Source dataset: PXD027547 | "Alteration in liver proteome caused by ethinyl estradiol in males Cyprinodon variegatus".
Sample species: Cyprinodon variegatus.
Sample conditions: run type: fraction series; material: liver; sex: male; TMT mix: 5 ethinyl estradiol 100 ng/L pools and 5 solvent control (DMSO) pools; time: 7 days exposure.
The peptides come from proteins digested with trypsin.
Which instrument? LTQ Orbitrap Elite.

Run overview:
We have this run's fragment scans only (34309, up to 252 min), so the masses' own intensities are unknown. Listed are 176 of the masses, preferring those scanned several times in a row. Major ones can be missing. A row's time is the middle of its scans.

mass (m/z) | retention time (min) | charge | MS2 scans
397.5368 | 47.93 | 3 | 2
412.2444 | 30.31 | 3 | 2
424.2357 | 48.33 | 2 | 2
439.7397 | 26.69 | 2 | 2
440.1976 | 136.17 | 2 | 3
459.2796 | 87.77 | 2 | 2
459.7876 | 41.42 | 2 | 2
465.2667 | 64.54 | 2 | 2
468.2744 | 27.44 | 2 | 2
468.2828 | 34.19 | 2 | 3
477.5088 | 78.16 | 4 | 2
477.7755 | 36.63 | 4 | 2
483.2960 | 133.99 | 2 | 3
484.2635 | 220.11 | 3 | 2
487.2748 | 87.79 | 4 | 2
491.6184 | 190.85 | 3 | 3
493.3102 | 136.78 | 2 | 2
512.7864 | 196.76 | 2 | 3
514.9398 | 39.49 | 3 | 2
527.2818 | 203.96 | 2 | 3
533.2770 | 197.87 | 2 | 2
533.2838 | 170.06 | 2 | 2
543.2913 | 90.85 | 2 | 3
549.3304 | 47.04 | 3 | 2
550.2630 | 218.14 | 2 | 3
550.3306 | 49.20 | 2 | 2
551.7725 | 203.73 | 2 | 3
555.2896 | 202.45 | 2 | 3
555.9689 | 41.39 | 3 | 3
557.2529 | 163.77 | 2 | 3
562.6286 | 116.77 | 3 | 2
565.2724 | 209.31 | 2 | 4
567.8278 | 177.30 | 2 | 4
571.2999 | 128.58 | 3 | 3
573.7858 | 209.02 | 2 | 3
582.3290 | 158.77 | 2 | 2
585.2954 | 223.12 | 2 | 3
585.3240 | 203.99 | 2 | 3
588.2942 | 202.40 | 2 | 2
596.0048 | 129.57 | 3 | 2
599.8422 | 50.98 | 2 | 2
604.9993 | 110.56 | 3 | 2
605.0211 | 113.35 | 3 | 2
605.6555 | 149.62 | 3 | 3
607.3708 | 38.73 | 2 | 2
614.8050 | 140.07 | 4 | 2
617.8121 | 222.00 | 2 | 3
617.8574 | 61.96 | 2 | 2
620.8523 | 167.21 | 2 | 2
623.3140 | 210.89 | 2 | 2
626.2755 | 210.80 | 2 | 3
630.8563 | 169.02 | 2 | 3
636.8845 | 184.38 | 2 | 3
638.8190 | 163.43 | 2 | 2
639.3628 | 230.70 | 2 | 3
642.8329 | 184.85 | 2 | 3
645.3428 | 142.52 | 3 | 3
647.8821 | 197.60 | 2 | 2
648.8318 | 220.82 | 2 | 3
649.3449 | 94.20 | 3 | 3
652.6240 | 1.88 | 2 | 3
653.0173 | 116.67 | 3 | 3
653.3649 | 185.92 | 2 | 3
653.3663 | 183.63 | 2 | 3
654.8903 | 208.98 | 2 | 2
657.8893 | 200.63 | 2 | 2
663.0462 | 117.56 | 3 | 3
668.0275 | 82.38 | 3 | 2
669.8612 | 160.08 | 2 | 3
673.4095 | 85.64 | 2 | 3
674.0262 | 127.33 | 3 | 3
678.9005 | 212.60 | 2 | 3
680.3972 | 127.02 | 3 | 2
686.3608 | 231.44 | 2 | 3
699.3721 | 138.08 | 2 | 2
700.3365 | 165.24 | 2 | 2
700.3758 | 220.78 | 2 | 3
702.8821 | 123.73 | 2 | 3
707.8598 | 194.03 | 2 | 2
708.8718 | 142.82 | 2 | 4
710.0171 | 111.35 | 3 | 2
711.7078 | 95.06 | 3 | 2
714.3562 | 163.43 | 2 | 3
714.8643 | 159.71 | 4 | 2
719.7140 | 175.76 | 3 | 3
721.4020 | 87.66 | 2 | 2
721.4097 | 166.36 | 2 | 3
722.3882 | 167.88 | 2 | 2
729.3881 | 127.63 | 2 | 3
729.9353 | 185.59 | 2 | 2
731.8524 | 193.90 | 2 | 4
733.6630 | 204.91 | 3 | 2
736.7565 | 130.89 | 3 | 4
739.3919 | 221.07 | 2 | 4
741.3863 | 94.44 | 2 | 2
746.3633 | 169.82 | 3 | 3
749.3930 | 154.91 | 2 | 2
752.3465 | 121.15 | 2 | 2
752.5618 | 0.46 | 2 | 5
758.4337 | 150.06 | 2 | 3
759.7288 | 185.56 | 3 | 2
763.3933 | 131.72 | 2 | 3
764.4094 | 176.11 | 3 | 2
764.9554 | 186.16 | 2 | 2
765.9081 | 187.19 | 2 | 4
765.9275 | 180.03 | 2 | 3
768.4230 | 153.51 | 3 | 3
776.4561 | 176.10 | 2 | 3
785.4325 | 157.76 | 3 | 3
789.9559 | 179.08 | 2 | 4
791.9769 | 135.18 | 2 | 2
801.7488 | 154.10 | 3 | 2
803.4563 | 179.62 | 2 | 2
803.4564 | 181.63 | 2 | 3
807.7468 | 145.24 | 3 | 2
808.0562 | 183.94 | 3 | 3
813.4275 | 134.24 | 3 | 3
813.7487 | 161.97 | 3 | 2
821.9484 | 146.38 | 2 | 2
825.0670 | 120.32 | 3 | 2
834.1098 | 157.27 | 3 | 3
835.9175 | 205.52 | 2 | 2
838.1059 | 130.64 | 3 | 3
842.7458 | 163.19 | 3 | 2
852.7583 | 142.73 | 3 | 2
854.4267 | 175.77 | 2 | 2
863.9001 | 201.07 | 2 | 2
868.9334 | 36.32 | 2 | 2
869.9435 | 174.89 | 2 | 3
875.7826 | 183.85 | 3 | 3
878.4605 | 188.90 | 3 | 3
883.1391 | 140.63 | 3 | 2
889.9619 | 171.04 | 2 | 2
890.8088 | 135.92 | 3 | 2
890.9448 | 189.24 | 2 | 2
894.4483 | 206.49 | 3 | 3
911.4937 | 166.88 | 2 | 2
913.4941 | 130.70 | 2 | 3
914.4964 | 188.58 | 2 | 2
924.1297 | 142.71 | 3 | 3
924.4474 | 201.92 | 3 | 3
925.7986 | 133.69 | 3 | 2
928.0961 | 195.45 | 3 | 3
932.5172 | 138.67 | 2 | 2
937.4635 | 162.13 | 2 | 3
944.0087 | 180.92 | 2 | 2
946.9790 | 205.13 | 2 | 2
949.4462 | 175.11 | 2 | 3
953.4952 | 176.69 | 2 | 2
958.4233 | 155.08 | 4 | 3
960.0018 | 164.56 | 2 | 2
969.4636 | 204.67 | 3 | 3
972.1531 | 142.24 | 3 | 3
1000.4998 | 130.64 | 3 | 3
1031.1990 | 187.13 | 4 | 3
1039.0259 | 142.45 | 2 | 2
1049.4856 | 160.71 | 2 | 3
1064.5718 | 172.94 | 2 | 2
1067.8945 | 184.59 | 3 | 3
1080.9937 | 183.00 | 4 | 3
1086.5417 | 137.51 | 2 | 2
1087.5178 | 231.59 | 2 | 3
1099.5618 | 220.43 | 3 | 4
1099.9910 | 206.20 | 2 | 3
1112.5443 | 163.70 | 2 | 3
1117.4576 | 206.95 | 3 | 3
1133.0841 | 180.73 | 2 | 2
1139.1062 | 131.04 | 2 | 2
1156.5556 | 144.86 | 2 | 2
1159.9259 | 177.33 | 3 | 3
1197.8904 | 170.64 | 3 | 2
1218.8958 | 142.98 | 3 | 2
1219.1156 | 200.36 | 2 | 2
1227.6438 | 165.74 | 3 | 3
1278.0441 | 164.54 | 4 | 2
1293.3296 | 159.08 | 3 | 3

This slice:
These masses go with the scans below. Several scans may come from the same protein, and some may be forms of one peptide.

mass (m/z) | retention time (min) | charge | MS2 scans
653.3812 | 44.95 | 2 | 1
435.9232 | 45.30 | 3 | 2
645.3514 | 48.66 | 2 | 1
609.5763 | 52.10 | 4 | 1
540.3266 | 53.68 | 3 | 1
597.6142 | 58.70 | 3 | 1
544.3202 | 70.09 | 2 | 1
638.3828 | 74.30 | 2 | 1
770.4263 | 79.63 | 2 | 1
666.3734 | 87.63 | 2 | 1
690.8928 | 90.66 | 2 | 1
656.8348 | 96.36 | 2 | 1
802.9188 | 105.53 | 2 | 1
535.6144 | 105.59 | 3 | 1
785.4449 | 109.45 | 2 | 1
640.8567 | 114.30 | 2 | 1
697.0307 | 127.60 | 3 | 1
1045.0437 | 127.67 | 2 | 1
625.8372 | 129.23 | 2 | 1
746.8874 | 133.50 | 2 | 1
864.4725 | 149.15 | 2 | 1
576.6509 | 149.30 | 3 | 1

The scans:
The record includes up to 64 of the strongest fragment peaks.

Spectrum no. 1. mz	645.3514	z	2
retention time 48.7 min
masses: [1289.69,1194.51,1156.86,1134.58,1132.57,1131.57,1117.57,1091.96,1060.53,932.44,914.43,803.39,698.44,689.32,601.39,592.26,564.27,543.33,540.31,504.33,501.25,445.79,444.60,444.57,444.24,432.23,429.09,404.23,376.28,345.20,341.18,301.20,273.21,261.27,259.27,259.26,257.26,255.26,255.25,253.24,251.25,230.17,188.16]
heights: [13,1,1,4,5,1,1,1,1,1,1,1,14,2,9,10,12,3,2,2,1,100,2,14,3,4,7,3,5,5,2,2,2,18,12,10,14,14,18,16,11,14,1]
Ion assignments: tag ion at 230.17 | b_1 at 345.20 | y_1 at 376.28 | a_2 at 404.23 | b_2 at 432.23 | y_2 at 504.33 | a_3 at 564.27 | b_3 at 592.26 | y_3 at 601.39 | b_4 at 689.32 | y_4 at 698.44 | b_6 at 914.43 | precursor at 1289.69
Possible peptides:
1. [TMT6plex]-DSC[Carbamidomethyl]PPQK[TMT6plex] | very high

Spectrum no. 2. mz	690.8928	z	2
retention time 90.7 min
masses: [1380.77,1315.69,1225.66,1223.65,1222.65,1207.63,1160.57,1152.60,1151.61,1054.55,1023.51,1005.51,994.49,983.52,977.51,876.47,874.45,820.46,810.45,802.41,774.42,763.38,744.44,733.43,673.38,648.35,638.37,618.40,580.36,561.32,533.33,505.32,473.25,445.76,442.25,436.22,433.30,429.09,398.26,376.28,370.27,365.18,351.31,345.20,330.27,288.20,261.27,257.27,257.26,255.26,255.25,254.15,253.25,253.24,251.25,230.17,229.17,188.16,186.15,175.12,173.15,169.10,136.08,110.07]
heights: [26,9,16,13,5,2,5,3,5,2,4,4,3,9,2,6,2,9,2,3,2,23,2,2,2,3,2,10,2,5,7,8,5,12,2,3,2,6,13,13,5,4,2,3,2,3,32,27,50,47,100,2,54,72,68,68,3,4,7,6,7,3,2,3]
Ion assignments: immonium Y at 136.08 | tag ion at 230.17 | a_2 at 370.27 | y_1 at 376.28 | b_2 at 398.26 | y_2 at 505.32 | a_3 at 533.33 | b_3 at 561.32 | y_3 at 618.40 | b_4 at 648.35 | y_4 at 733.43 | b_5 at 763.38 | y_5 at 820.46 | b_6 at 876.47 | y_6 at 983.52 | b_7 at 1005.51 | precursor at 1380.77
Possible peptides:
1. [TMT6plex]-PAYSDLEK[TMT6plex] | high

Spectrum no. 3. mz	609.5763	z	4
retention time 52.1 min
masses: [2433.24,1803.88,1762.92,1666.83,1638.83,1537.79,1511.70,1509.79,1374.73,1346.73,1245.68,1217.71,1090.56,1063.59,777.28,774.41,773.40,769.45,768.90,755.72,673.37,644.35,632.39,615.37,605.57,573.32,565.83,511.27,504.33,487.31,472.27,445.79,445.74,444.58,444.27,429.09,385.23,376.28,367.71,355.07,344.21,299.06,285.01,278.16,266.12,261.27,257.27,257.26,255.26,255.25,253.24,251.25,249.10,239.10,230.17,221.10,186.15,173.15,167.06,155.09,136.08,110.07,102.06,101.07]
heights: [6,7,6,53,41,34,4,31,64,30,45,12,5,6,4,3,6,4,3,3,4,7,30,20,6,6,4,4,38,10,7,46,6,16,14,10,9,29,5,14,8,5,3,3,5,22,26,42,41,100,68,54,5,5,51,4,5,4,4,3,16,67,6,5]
Ion assignments: immonium Q at 101.07 | immonium E at 102.06 | immonium H at 110.07 | immonium Y at 136.08 | tag ion at 230.17 | b_1 at 344.21 | y_1 at 376.28 | y_4(2+) at 385.23 | a_2 at 444.27 | b_2 at 472.27 | y_2-NH3 at 487.31 | y_2 at 504.33 | b_6(2+) at 565.83 | b_3 at 573.32 | y_3-NH3 at 615.37 | y_3 at 632.39 | b_4 at 644.35 | y_4 at 769.45 | b_5 at 773.40 | b_7 at 1245.68 | a_8 at 1346.73 | b_8 at 1374.73 | a_9 at 1509.79 | b_9 at 1537.79 | a_10 at 1638.83 | b_10 at 1666.83 | b_11 at 1803.88
Possible peptides:
1. [TMT6plex]-NQTAEK[TMT6plex]DEYEHQQK[TMT6plex] | very high

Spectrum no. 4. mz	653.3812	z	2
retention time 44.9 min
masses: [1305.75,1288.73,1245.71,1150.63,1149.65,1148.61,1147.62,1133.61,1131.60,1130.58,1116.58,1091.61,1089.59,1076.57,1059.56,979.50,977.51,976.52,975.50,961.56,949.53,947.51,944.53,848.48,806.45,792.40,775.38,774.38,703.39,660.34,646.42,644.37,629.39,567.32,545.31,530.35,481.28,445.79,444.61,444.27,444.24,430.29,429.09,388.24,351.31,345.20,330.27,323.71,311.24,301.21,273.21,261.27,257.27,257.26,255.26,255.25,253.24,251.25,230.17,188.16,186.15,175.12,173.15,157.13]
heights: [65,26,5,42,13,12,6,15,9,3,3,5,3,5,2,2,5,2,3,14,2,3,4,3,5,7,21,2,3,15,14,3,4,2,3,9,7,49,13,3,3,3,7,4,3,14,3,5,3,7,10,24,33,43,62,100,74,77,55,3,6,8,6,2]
Ion assignments: y_1 at 175.12 | tag ion at 230.17 | b_1 at 345.20 | a_2 at 430.29 | y_6(2+) at 481.28 | b_3 at 545.31 | y_3-NH3 at 629.39 | precursor-H2O(2+) at 644.37 | y_3 at 646.42 | b_4 at 660.34 | b_5 at 774.38 | y_5 at 848.48 | y_6-NH3 at 944.53 | y_6 at 961.56 | precursor at 1305.75
Possible peptides:
1. [TMT6plex]-DISDNK[TMT6plex]R | high

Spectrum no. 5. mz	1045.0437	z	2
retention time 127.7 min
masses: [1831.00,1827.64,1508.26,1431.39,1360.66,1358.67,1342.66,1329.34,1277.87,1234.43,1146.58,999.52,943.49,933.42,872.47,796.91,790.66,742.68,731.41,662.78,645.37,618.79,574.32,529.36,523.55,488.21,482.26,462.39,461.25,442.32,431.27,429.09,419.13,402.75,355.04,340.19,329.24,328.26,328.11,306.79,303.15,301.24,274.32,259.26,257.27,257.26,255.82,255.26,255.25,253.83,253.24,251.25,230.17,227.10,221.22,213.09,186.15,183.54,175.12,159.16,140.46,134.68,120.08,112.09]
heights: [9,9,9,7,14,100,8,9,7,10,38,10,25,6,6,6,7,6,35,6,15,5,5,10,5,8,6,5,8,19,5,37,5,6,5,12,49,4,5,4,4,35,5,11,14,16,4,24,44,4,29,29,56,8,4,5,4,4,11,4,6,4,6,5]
Ion assignments: immonium R-NH3 at 112.09 | immonium F at 120.08 | y_1 at 175.12 | int(DP) at 213.09 | int(PE) at 227.10 | tag ion at 230.17 | a_1 at 301.24 | int(DPD) at 328.11 | b_1 at 329.24 | int(PEL) at 340.19 | b_2 at 442.32 | y_5 at 461.25 | int(PELAA) at 482.26 | int(PDFQ) at 488.21 | b_3 at 529.36 | y_7 at 645.37 | b_5 at 731.41 | b_7 at 943.49 | y_10 at 999.52 | y_11 at 1146.58 | y_13 at 1358.67
Possible peptides:
1. [TMT6plex]-VISSDPDFQPELAAAGSR | very high

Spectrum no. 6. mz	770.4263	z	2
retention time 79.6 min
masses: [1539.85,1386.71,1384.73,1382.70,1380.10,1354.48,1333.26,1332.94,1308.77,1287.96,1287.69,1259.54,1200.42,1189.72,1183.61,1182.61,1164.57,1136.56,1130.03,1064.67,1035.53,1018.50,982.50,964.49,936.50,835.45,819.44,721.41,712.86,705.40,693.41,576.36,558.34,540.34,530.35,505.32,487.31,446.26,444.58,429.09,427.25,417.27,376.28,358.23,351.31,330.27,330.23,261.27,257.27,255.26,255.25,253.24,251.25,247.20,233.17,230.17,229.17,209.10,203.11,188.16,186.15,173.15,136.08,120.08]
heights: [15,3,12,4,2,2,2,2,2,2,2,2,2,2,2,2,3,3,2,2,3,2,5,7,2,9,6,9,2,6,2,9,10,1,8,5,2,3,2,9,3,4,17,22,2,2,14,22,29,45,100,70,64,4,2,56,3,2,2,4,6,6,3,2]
Ion assignments: immonium Y at 136.08 | tag ion at 230.17 | a_1 at 330.23 | b_1 at 358.23 | y_1 at 376.28 | a_2 at 417.27 | b_2-H2O at 427.25 | y_2-H2O at 487.31 | y_2 at 505.32 | a_3 at 530.35 | b_3-H2O at 540.34 | b_3 at 558.34 | y_3 at 576.36 | a_4 at 693.41 | y_4 at 705.40 | b_4 at 721.41 | y_5 at 819.44 | b_5 at 835.45 | a_6 at 936.50 | b_6 at 964.49 | y_6 at 982.50 | b_7-NH3 at 1018.50 | b_7 at 1035.53 | b_8 at 1164.57 | y_8 at 1182.61 | precursor at 1539.85
Possible peptides:
1. [TMT6plex]-QSLYNEAEK[TMT6plex] | very high

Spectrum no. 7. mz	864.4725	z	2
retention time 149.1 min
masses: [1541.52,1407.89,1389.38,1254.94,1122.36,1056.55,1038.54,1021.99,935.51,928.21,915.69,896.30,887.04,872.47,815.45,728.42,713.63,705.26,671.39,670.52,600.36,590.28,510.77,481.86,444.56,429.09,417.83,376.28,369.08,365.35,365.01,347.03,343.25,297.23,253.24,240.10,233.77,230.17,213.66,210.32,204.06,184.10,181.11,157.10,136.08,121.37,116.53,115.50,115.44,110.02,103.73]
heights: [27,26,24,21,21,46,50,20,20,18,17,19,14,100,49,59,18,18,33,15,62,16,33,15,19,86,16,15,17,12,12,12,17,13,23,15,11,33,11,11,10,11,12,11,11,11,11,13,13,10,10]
Ion assignments: tag ion at 230.17 | b_1 at 343.25 | b_3 at 600.36 | b_4 at 671.39 | b_5 at 728.42 | b_6 at 815.45 | b_7 at 872.47 | b_9-H2O at 1038.54 | b_9 at 1056.55
Possible peptides:
1. [TMT6plex]-LQEAGSGPSLEQIAV | very high

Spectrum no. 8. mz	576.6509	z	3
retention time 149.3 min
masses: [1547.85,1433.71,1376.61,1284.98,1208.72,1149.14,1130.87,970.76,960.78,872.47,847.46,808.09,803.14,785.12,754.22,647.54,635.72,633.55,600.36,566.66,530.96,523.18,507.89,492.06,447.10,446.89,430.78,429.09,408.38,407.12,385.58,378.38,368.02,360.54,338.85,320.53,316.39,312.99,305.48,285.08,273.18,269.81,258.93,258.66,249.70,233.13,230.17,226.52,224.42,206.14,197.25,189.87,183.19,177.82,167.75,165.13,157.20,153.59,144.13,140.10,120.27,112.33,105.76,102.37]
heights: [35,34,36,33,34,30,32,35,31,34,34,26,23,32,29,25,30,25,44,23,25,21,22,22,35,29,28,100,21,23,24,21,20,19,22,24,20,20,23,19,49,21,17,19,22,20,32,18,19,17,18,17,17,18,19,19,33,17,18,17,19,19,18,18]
Ion assignments: tag ion at 230.17 | b_3 at 600.36 | b_7 at 872.47
Possible peptides:
1. [TMT6plex]-LQEAGSGPSLEQIAV | low

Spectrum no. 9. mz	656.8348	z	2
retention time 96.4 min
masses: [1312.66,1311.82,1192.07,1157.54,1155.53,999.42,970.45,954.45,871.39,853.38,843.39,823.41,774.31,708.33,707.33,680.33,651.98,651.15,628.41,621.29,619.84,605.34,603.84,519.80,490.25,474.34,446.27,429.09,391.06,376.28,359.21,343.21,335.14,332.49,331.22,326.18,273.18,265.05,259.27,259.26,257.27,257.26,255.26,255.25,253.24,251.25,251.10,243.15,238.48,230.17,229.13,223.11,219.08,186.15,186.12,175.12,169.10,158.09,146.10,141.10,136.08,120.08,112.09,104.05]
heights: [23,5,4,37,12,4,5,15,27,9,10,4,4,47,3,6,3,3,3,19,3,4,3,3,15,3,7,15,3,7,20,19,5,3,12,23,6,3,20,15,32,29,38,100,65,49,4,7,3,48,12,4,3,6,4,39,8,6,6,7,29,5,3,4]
Ion assignments: immonium M at 104.05 | immonium R-NH3 at 112.09 | immonium Y at 136.08 | y_1-NH3 at 158.09 | y_1 at 175.12 | y_2-NH3 at 229.13 | tag ion at 230.17 | y_3-NH3 at 326.18 | a_1 at 331.22 | y_3 at 343.21 | b_1 at 359.21 | b_2 at 490.25 | y_5 at 605.34 | b_3 at 621.29 | a_4 at 680.33 | b_4 at 708.33 | y_7 at 823.41 | a_5 at 843.39 | b_5-H2O at 853.38 | b_5 at 871.39 | y_8 at 954.45 | b_6 at 970.45 | precursor at 1312.66
Possible peptides:
1. [TMT6plex]-EMMSYVPAR | very high

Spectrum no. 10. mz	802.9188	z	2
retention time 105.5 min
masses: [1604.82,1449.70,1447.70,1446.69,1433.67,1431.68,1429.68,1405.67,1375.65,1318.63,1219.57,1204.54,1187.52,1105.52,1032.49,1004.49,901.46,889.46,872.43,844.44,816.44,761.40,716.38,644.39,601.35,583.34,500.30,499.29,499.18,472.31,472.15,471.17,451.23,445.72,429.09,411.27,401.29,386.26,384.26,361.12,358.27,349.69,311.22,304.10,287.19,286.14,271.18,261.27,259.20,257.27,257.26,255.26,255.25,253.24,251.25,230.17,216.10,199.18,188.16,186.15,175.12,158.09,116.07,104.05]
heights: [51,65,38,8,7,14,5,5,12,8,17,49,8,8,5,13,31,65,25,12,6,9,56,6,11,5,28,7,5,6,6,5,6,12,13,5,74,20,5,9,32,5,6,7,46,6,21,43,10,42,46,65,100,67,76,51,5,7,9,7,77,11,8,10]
Ion assignments: immonium M at 104.05 | y_1-NH3 at 158.09 | y_1 at 175.12 | int(NT) at 216.10 | tag ion at 230.17 | a_1 at 259.20 | y_2-NH3 at 271.18 | int(GDI) at 286.14 | b_1 at 287.19 | int(MGD) at 304.10 | a_2 at 358.27 | int(GMGD) at 361.12 | y_3-NH3 at 384.26 | b_2 at 386.26 | y_3 at 401.29 | a_3 at 472.31 | y_4-NH3 at 499.29 | b_3 at 500.30 | b_4-H2O at 583.34 | b_4 at 601.35 | b_5 at 716.38 | y_7 at 761.40 | a_6 at 816.44 | b_6 at 844.44 | y_8-NH3 at 872.43 | y_8 at 889.46 | b_7 at 901.46 | y_9 at 1004.49 | b_8 at 1032.49 | y_10 at 1105.52 | b_10-NH3 at 1187.52 | b_10 at 1204.54 | y_11 at 1219.57 | y_12 at 1318.63 | precursor at 1604.82
Possible peptides:
1. [TMT6plex]-GVNTDQGMGDILR | very high

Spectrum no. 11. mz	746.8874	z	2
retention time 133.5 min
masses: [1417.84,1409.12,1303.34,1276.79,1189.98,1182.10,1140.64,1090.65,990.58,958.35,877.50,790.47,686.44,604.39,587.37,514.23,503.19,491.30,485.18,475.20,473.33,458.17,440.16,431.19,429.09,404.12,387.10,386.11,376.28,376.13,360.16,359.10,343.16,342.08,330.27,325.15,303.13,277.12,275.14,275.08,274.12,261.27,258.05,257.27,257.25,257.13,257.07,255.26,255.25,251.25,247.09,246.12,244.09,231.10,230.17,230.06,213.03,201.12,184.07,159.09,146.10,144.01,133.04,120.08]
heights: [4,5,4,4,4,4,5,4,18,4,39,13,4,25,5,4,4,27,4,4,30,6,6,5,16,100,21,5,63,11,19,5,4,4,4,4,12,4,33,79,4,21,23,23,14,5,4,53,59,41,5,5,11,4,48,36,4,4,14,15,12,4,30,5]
Ion assignments: a_1 at 133.04 | immonium W at 159.09 | int(IS) at 201.12 | tag ion at 230.17 | int(NE) at 244.09 | int(SW-CO) at 246.12 | a_2 at 247.09 | b_2-H2O at 257.07 | b_2-NH3 at 258.05 | int(SW) at 274.12 | b_2 at 275.08 | int(NEV-H2O) at 325.15 | int(NEV) at 343.16 | a_3 at 376.13 | y_1 at 376.28 | b_3-H2O at 386.11 | b_3-NH3 at 387.10 | b_3 at 404.12 | a_4 at 475.20 | b_4-H2O at 485.18 | y_2 at 491.30 | b_4 at 503.19 | y_3 at 604.39 | y_4 at 790.47 | y_5 at 877.50 | y_6 at 990.58
Possible peptides:
1. C[Carbamidomethyl]NEVISWLDK[TMT6plex] | very high

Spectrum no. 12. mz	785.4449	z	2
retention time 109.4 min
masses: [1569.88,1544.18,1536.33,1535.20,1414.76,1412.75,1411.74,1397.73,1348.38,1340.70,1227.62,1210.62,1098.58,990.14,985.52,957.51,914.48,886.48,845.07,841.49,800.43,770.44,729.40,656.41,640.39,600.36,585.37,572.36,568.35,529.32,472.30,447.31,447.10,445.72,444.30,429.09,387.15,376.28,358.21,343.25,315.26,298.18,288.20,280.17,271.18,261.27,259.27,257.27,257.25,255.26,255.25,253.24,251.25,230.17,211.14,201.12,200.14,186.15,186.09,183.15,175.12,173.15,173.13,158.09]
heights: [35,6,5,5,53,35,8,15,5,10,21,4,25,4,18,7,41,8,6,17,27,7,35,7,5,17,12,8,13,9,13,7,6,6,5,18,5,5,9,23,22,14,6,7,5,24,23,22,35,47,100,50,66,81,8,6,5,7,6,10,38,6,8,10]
Ion assignments: y_1-NH3 at 158.09 | y_1 at 175.12 | tag ion at 230.17 | y_2-NH3 at 271.18 | int(PLS-H2O) at 280.17 | y_2 at 288.20 | int(PLS) at 298.18 | a_1 at 315.26 | b_1 at 343.25 | y_3-NH3 at 358.21 | int(EGAE) at 387.15 | a_2 at 444.30 | b_2 at 472.30 | b_3 at 529.32 | y_5-NH3 at 568.35 | a_4 at 572.36 | y_5 at 585.37 | b_4 at 600.36 | y_6 at 656.41 | b_5 at 729.40 | y_7 at 770.44 | b_6 at 800.43 | y_8 at 841.49 | a_7 at 886.48 | b_7 at 914.48 | b_8 at 985.52 | y_11 at 1098.58 | y_12-NH3 at 1210.62 | y_12 at 1227.62 | precursor at 1569.88
Possible peptides:
1. [TMT6plex]-LEGAEANAPLSLR | very high

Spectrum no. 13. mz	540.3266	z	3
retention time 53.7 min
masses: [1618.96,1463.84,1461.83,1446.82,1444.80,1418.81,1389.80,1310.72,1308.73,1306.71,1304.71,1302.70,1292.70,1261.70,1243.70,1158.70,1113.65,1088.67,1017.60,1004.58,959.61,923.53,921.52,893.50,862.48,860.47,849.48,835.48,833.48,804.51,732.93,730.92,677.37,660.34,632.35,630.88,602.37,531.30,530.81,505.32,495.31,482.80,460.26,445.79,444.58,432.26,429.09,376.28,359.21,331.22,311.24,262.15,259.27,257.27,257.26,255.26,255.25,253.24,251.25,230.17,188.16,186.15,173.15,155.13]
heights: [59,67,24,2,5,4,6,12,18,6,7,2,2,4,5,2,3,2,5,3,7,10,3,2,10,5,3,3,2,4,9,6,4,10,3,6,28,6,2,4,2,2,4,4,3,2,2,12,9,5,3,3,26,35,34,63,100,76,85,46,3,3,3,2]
Ion assignments: tag ion at 230.17 | a_1 at 331.22 | b_1 at 359.21 | y_1 at 376.28 | a_2 at 432.26 | b_2 at 460.26 | y_2 at 505.32 | b_3 at 531.30 | y_3 at 602.37 | y_7(2+) at 630.88 | a_4 at 632.35 | b_4 at 660.34 | b_5 at 1017.60 | y_5 at 1088.67 | b_7 at 1243.70 | precursor at 1618.96
Possible peptides:
1. [TMT6plex]-ETAEK[TMT6plex]PEK[TMT6plex] | high

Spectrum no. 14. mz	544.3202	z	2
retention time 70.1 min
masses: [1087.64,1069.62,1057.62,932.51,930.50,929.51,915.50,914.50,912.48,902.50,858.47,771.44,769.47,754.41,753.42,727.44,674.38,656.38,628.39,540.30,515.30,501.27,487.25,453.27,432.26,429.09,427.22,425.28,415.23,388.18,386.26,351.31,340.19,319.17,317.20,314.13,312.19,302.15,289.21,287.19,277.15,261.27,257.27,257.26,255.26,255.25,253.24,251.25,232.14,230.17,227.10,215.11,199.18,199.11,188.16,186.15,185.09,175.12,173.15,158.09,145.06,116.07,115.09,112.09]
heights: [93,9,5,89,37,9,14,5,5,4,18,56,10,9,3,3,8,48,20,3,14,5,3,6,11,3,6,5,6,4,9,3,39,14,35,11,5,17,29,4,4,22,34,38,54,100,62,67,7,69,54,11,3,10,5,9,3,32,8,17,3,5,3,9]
Ion assignments: immonium R-NH3 at 112.09 | y_1-NH3 at 158.09 | y_1 at 175.12 | y_2-NH3 at 215.11 | tag ion at 230.17 | y_2 at 232.14 | a_1 at 289.21 | y_3-NH3 at 302.15 | b_1 at 317.20 | y_3 at 319.17 | int(PEI) at 340.19 | a_2 at 386.26 | y_4-NH3 at 415.23 | y_4 at 432.26 | int(PEII) at 453.27 | a_3 at 515.30 | int(PEIIS) at 540.30 | a_4 at 628.39 | b_4 at 656.38 | y_6 at 674.38 | y_7-H2O at 753.42 | y_7-NH3 at 754.41 | b_5 at 769.47 | y_7 at 771.44 | precursor at 1087.64
Possible peptides:
1. [TMT6plex]-SPEIISGR | very high

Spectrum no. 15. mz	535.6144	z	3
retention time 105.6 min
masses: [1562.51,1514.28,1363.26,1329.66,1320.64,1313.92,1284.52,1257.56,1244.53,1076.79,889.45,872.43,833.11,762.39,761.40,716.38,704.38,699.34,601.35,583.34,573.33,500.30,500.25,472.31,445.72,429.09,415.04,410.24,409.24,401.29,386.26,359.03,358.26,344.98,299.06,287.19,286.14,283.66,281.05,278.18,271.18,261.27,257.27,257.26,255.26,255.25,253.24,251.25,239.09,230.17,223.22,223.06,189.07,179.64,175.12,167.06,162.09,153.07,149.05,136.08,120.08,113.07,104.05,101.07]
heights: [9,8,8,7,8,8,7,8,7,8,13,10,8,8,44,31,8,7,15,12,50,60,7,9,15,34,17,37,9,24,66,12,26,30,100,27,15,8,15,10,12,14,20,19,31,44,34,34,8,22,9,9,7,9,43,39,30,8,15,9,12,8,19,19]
The same neutral mass as scan 10, in a different charge state and at about the same time. Shared peaks include scan 10's b_2, b_3, b_4, b_5, y_1, y_3, y_7 and y_8.
Ion assignments: immonium Q at 101.07 | immonium M at 104.05 | y_1 at 175.12 | tag ion at 230.17 | y_2-NH3 at 271.18 | int(GDI) at 286.14 | b_1 at 287.19 | a_2 at 358.26 | b_2 at 386.26 | y_3 at 401.29 | a_3 at 472.31 | b_3 at 500.30 | y_5 at 573.33 | b_4-H2O at 583.34 | b_4 at 601.35 | b_5-NH3 at 699.34 | y_6 at 704.38 | b_5 at 716.38 | y_7 at 761.40 | y_8-NH3 at 872.43 | y_8 at 889.45
Possible peptides:
1. [TMT6plex]-GVNTDQGMGDILR | very high

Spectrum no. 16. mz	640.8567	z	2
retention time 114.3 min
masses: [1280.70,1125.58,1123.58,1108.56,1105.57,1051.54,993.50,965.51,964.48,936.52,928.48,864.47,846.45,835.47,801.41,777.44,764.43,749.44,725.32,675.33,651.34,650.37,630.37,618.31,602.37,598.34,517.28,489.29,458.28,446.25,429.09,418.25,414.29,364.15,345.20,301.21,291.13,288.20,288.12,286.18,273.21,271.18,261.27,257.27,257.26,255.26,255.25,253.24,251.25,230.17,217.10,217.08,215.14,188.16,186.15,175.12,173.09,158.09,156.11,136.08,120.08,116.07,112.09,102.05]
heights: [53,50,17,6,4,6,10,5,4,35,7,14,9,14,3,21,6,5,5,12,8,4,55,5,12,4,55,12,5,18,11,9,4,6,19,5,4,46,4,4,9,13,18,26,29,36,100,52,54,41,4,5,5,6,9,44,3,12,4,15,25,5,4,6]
Ion assignments: immonium E at 102.05 | immonium R-NH3 at 112.09 | immonium F at 120.08 | y_1-NH3 at 158.09 | y_1 at 175.12 | tag ion at 230.17 | y_2-NH3 at 271.18 | int(TAI) at 286.18 | y_2 at 288.20 | b_1 at 345.20 | int(FSE) at 364.15 | a_2 at 418.25 | b_2 at 446.25 | a_3 at 489.29 | b_3 at 517.28 | a_4 at 602.37 | b_4 at 630.37 | y_5 at 651.34 | a_5 at 749.44 | y_6 at 764.43 | b_5 at 777.44 | y_7 at 835.47 | b_6-H2O at 846.45 | b_6 at 864.47 | y_8 at 936.52 | a_7 at 965.51 | b_7 at 993.50 | precursor at 1280.70
Possible peptides:
1. [TMT6plex]-DTAIFSEIR | very high

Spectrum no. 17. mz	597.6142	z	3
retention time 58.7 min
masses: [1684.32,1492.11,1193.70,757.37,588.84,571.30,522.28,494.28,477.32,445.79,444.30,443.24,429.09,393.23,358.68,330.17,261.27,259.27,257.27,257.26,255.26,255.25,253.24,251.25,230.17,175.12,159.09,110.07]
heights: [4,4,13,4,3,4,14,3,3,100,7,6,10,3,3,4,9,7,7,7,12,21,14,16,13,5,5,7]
Ion assignments: immonium H at 110.07 | immonium W at 159.09 | y_1 at 175.12 | tag ion at 230.17 | b_3(2+) at 330.17 | b_4(2+) at 358.68 | b_1 at 393.23 | y_4 at 443.24 | a_2 at 494.28 | b_2 at 522.28 | y_5 at 571.30 | y_6 at 757.37
Possible peptides:
1. [TMT6plex]-YEHGTGC[Carbamidomethyl]WQGPNR | very high

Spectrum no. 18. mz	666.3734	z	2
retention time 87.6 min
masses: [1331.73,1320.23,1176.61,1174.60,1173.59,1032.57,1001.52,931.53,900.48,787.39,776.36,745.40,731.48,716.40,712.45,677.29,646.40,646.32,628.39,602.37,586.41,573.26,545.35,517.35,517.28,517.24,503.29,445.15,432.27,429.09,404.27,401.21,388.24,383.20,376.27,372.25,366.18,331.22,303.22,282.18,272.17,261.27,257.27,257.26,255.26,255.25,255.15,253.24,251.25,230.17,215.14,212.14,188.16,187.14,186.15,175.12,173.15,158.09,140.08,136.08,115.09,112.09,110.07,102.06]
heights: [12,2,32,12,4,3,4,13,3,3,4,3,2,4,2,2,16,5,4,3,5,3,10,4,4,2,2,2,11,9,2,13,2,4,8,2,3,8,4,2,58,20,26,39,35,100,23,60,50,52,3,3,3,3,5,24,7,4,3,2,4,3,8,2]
Ion assignments: immonium E at 102.06 | immonium R-NH3 at 112.09 | y_1-NH3 at 158.09 | y_1 at 175.12 | tag ion at 230.17 | y_2-NH3 at 255.15 | y_2 at 272.17 | a_1 at 303.22 | b_1 at 331.22 | y_3-H2O at 383.20 | y_3 at 401.21 | a_2 at 404.27 | b_2 at 432.27 | a_3 at 517.35 | b_3 at 545.35 | y_5 at 573.26 | b_4-H2O at 628.39 | b_4 at 646.40 | y_7 at 787.39 | y_8 at 900.48 | b_7 at 931.53 | y_9 at 1001.52 | precursor at 1331.73
Possible peptides:
1. [TMT6plex]-TTLTLGDEPR | very high

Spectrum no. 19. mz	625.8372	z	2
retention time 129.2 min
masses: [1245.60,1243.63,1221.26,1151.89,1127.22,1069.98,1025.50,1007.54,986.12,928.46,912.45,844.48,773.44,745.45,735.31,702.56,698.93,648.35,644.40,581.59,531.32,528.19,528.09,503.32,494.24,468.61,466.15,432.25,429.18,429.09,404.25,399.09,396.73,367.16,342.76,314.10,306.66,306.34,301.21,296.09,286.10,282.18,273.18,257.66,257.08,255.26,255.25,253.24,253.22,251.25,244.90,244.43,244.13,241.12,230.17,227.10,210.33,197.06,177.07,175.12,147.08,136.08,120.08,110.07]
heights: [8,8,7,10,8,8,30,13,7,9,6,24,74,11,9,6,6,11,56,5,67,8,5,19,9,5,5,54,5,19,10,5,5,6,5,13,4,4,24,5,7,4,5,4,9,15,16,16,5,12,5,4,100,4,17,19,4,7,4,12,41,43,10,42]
Ion assignments: immonium Y at 136.08 | y_1 at 147.08 | y_2-NH3 at 227.10 | tag ion at 230.17 | y_2 at 244.13 | b_1 at 301.21 | a_2 at 404.25 | b_2 at 432.25 | a_3 at 503.32 | b_3 at 531.32 | b_4 at 644.40 | a_5 at 745.45 | b_5 at 773.44 | b_6 at 844.48 | b_7 at 1007.54
Possible peptides:
1. [TMT6plex]-AMVIEAYPQ | very high

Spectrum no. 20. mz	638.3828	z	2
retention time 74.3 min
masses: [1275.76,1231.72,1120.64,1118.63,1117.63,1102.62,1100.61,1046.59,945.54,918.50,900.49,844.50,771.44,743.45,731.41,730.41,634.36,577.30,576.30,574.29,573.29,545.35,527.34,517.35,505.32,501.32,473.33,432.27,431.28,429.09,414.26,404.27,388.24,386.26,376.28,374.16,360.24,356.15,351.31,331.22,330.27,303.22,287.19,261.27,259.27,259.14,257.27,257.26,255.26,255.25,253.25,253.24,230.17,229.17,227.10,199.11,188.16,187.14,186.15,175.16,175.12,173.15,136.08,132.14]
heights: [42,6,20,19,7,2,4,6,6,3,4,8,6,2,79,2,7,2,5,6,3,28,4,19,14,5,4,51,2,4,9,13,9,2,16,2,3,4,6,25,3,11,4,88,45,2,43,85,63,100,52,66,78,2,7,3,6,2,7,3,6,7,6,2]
Ion assignments: tag ion at 230.17 | a_1 at 303.22 | b_1 at 331.22 | int(PEE) at 356.15 | y_1 at 376.28 | a_2 at 404.27 | b_2-H2O at 414.26 | b_2 at 432.27 | y_2 at 505.32 | a_3 at 517.35 | b_3-H2O at 527.34 | b_3 at 545.35 | y_3 at 634.36 | y_4 at 731.41 | a_5 at 743.45 | b_5 at 771.44 | y_5 at 844.50 | b_6 at 900.49 | y_6 at 945.54 | precursor at 1275.76
Possible peptides:
1. [TMT6plex]-TTLPEEK[TMT6plex] | very high

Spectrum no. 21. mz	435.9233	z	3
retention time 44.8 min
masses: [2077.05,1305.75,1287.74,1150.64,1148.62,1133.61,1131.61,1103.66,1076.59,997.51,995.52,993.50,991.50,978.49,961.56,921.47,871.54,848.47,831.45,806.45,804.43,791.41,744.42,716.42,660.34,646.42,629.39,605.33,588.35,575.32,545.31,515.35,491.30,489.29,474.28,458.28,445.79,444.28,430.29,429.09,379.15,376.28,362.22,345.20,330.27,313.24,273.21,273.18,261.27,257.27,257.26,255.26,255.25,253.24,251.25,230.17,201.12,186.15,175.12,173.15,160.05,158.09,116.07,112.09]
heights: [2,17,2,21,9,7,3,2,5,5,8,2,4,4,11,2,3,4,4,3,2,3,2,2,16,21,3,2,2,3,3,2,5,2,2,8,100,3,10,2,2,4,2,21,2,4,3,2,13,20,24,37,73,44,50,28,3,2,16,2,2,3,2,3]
Same neutral mass as scan 4, in a different charge state and at about the same time. Recurring here: scan 4's b_1, b_3, b_4, y_1, y_3, y_5 and y_6.
Ion assignments: immonium R-NH3 at 112.09 | y_1-NH3 at 158.09 | y_1 at 175.12 | tag ion at 230.17 | b_1 at 345.20 | a_2 at 430.29 | b_2 at 458.28 | y_2-NH3 at 515.35 | b_3 at 545.31 | y_3-NH3 at 629.39 | y_3 at 646.42 | b_4 at 660.34 | y_4-NH3 at 744.42 | y_5-NH3 at 831.45 | y_5 at 848.47 | y_6 at 961.56 | precursor at 1305.75
Possible peptides:
1. [TMT6plex]-DISDNK[TMT6plex]R | high

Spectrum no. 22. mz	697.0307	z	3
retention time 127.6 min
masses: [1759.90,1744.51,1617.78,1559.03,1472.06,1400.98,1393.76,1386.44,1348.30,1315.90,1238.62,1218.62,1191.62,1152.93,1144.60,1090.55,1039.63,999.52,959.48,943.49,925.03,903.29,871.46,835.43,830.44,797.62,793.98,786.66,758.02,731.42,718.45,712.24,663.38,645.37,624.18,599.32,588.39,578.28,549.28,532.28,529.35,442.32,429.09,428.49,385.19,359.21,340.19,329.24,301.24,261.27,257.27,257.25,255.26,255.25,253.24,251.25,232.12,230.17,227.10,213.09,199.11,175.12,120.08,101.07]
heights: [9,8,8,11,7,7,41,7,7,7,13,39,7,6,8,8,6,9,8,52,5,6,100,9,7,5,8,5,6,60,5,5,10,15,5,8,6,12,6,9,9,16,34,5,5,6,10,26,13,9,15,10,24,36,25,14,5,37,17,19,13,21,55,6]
The same neutral mass as scan 5, at another charge and at about the same time. Shared peaks include scan 5's b_1, b_2, b_3, b_5, b_7, y_1, y_7 and y_10.
Ion assignments: immonium Q at 101.07 | immonium F at 120.08 | y_1 at 175.12 | int(PE-CO) at 199.11 | int(DP) at 213.09 | int(PE) at 227.10 | tag ion at 230.17 | a_1 at 301.24 | b_1 at 329.24 | int(PEL) at 340.19 | b_2 at 442.32 | b_3 at 529.35 | y_6 at 532.28 | y_7 at 645.37 | b_5 at 731.42 | y_9 at 871.46 | b_7 at 943.49 | y_10 at 999.52 | b_8 at 1090.55 | b_9 at 1218.62
Possible peptides:
1. [TMT6plex]-VISSDPDFQPELAAAGSR | very high

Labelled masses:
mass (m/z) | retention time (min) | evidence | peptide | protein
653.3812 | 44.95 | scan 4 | [TMT6plex]-DISDNK[TMT6plex]R | Heat shock protein 8 (A0A3Q2C716)
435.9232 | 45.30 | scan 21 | [TMT6plex]-DISDNK[TMT6plex]R | Heat shock protein 8 (A0A3Q2C716)
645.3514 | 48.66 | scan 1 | [TMT6plex]-DSC[Carbamidomethyl]PPQK[TMT6plex] | glycogenin glucosyltransferase (A0A3Q2D9U7)
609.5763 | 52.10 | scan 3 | [TMT6plex]-NQTAEK[TMT6plex]DEYEHQQK[TMT6plex] | Heat shock protein 8 (A0A3Q2C716)
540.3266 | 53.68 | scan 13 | [TMT6plex]-ETAEK[TMT6plex]PEK[TMT6plex] | Glucosidase 2 subunit beta (A0A3Q2E7R0)
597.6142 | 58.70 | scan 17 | [TMT6plex]-YEHGTGC[Carbamidomethyl]WQGPNR | Glucosidase 2 subunit beta (A0A3Q2E7R0)
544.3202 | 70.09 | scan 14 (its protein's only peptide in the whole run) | [TMT6plex]-SPEIISGR | Mitochondrial pyruvate carrier (A0A3Q2DZF7) (rests on one peptide)
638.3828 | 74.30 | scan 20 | [TMT6plex]-TTLPEEK[TMT6plex] | glycogenin glucosyltransferase (A0A3Q2D9U7)
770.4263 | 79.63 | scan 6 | [TMT6plex]-QSLYNEAEK[TMT6plex] | Proteasome activator complex subunit 2 (A0A3Q2FGZ1)
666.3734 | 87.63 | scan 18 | [TMT6plex]-TTLTLGDEPR | Alpha-mannosidase (A0A3Q2G7D0)
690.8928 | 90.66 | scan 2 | [TMT6plex]-PAYSDLEK[TMT6plex] | Protein S100-A14-like (A0A3Q2EJB7)
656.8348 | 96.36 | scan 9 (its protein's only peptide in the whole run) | [TMT6plex]-EMMSYVPAR | High mobility group protein B1-like (A0A3Q2CZM1) (rests on one peptide)
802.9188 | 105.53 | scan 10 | [TMT6plex]-GVNTDQGMGDILR | Protein S100-A14-like (A0A3Q2EJB7)
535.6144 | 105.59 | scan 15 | [TMT6plex]-GVNTDQGMGDILR | Protein S100-A14-like (A0A3Q2EJB7)
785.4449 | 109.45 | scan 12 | [TMT6plex]-LEGAEANAPLSLR | Alpha-mannosidase (A0A3Q2G7D0)
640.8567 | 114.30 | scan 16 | [TMT6plex]-DTAIFSEIR | Proteasome activator complex subunit 2 (A0A3Q2FGZ1)
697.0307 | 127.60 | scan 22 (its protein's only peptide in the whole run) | [TMT6plex]-VISSDPDFQPELAAAGSR | Thioredoxin-like 1 (A0A3Q2CL56) (rests on one peptide)
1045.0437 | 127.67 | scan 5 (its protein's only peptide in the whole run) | [TMT6plex]-VISSDPDFQPELAAAGSR | Thioredoxin-like 1 (A0A3Q2CL56) (rests on one peptide)
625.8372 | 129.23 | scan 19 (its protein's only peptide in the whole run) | [TMT6plex]-AMVIEAYPQ | Trifunctional enzyme subunit beta, mitochondrial (A0A3Q2EGP0) (rests on one peptide)
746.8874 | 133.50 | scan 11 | C[Carbamidomethyl]NEVISWLDK[TMT6plex] | Heat shock protein 8 (A0A3Q2C716)
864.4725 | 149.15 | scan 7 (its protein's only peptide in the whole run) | [TMT6plex]-LQEAGSGPSLEQIAV | Coagulation factor VIIi (A0A3Q2CDE2) (rests on one peptide)
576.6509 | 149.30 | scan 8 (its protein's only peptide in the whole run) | [TMT6plex]-LQEAGSGPSLEQIAV (uncertain) | Coagulation factor VIIi (A0A3Q2CDE2), if the peptide is right (rests on one peptide)

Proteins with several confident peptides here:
- Scans 1 and 20: 2 peptides of glycogenin glucosyltransferase (A0A3Q2D9U7). These scans cover residues 309-315 and 373-379 of its 470 residues.
- Scans 2, 10 and 15: 2 peptides of Protein S100-A14-like (A0A3Q2EJB7). These scans cover residues 2-9 and 48-60 of its 102 residues.
- Scans 3, 4, 11 and 21: 3 peptides of Heat shock protein 8 (A0A3Q2C716). These scans cover residues 252-258 and 574-597 of its 646 residues.
- Scans 6 and 16: 2 peptides of Proteasome activator complex subunit 2 (A0A3Q2FGZ1). These scans cover residues 22-30 and 201-209 of its 245 residues.
- Scans 12 and 18: 2 peptides of Alpha-mannosidase (A0A3Q2G7D0). These scans cover residues 626-635 and 746-758 of its 1101 residues.
- Scans 13 and 17: 2 peptides of Glucosidase 2 subunit beta (A0A3Q2E7R0). These scans cover residues 186-193 and 471-483 of its 534 residues.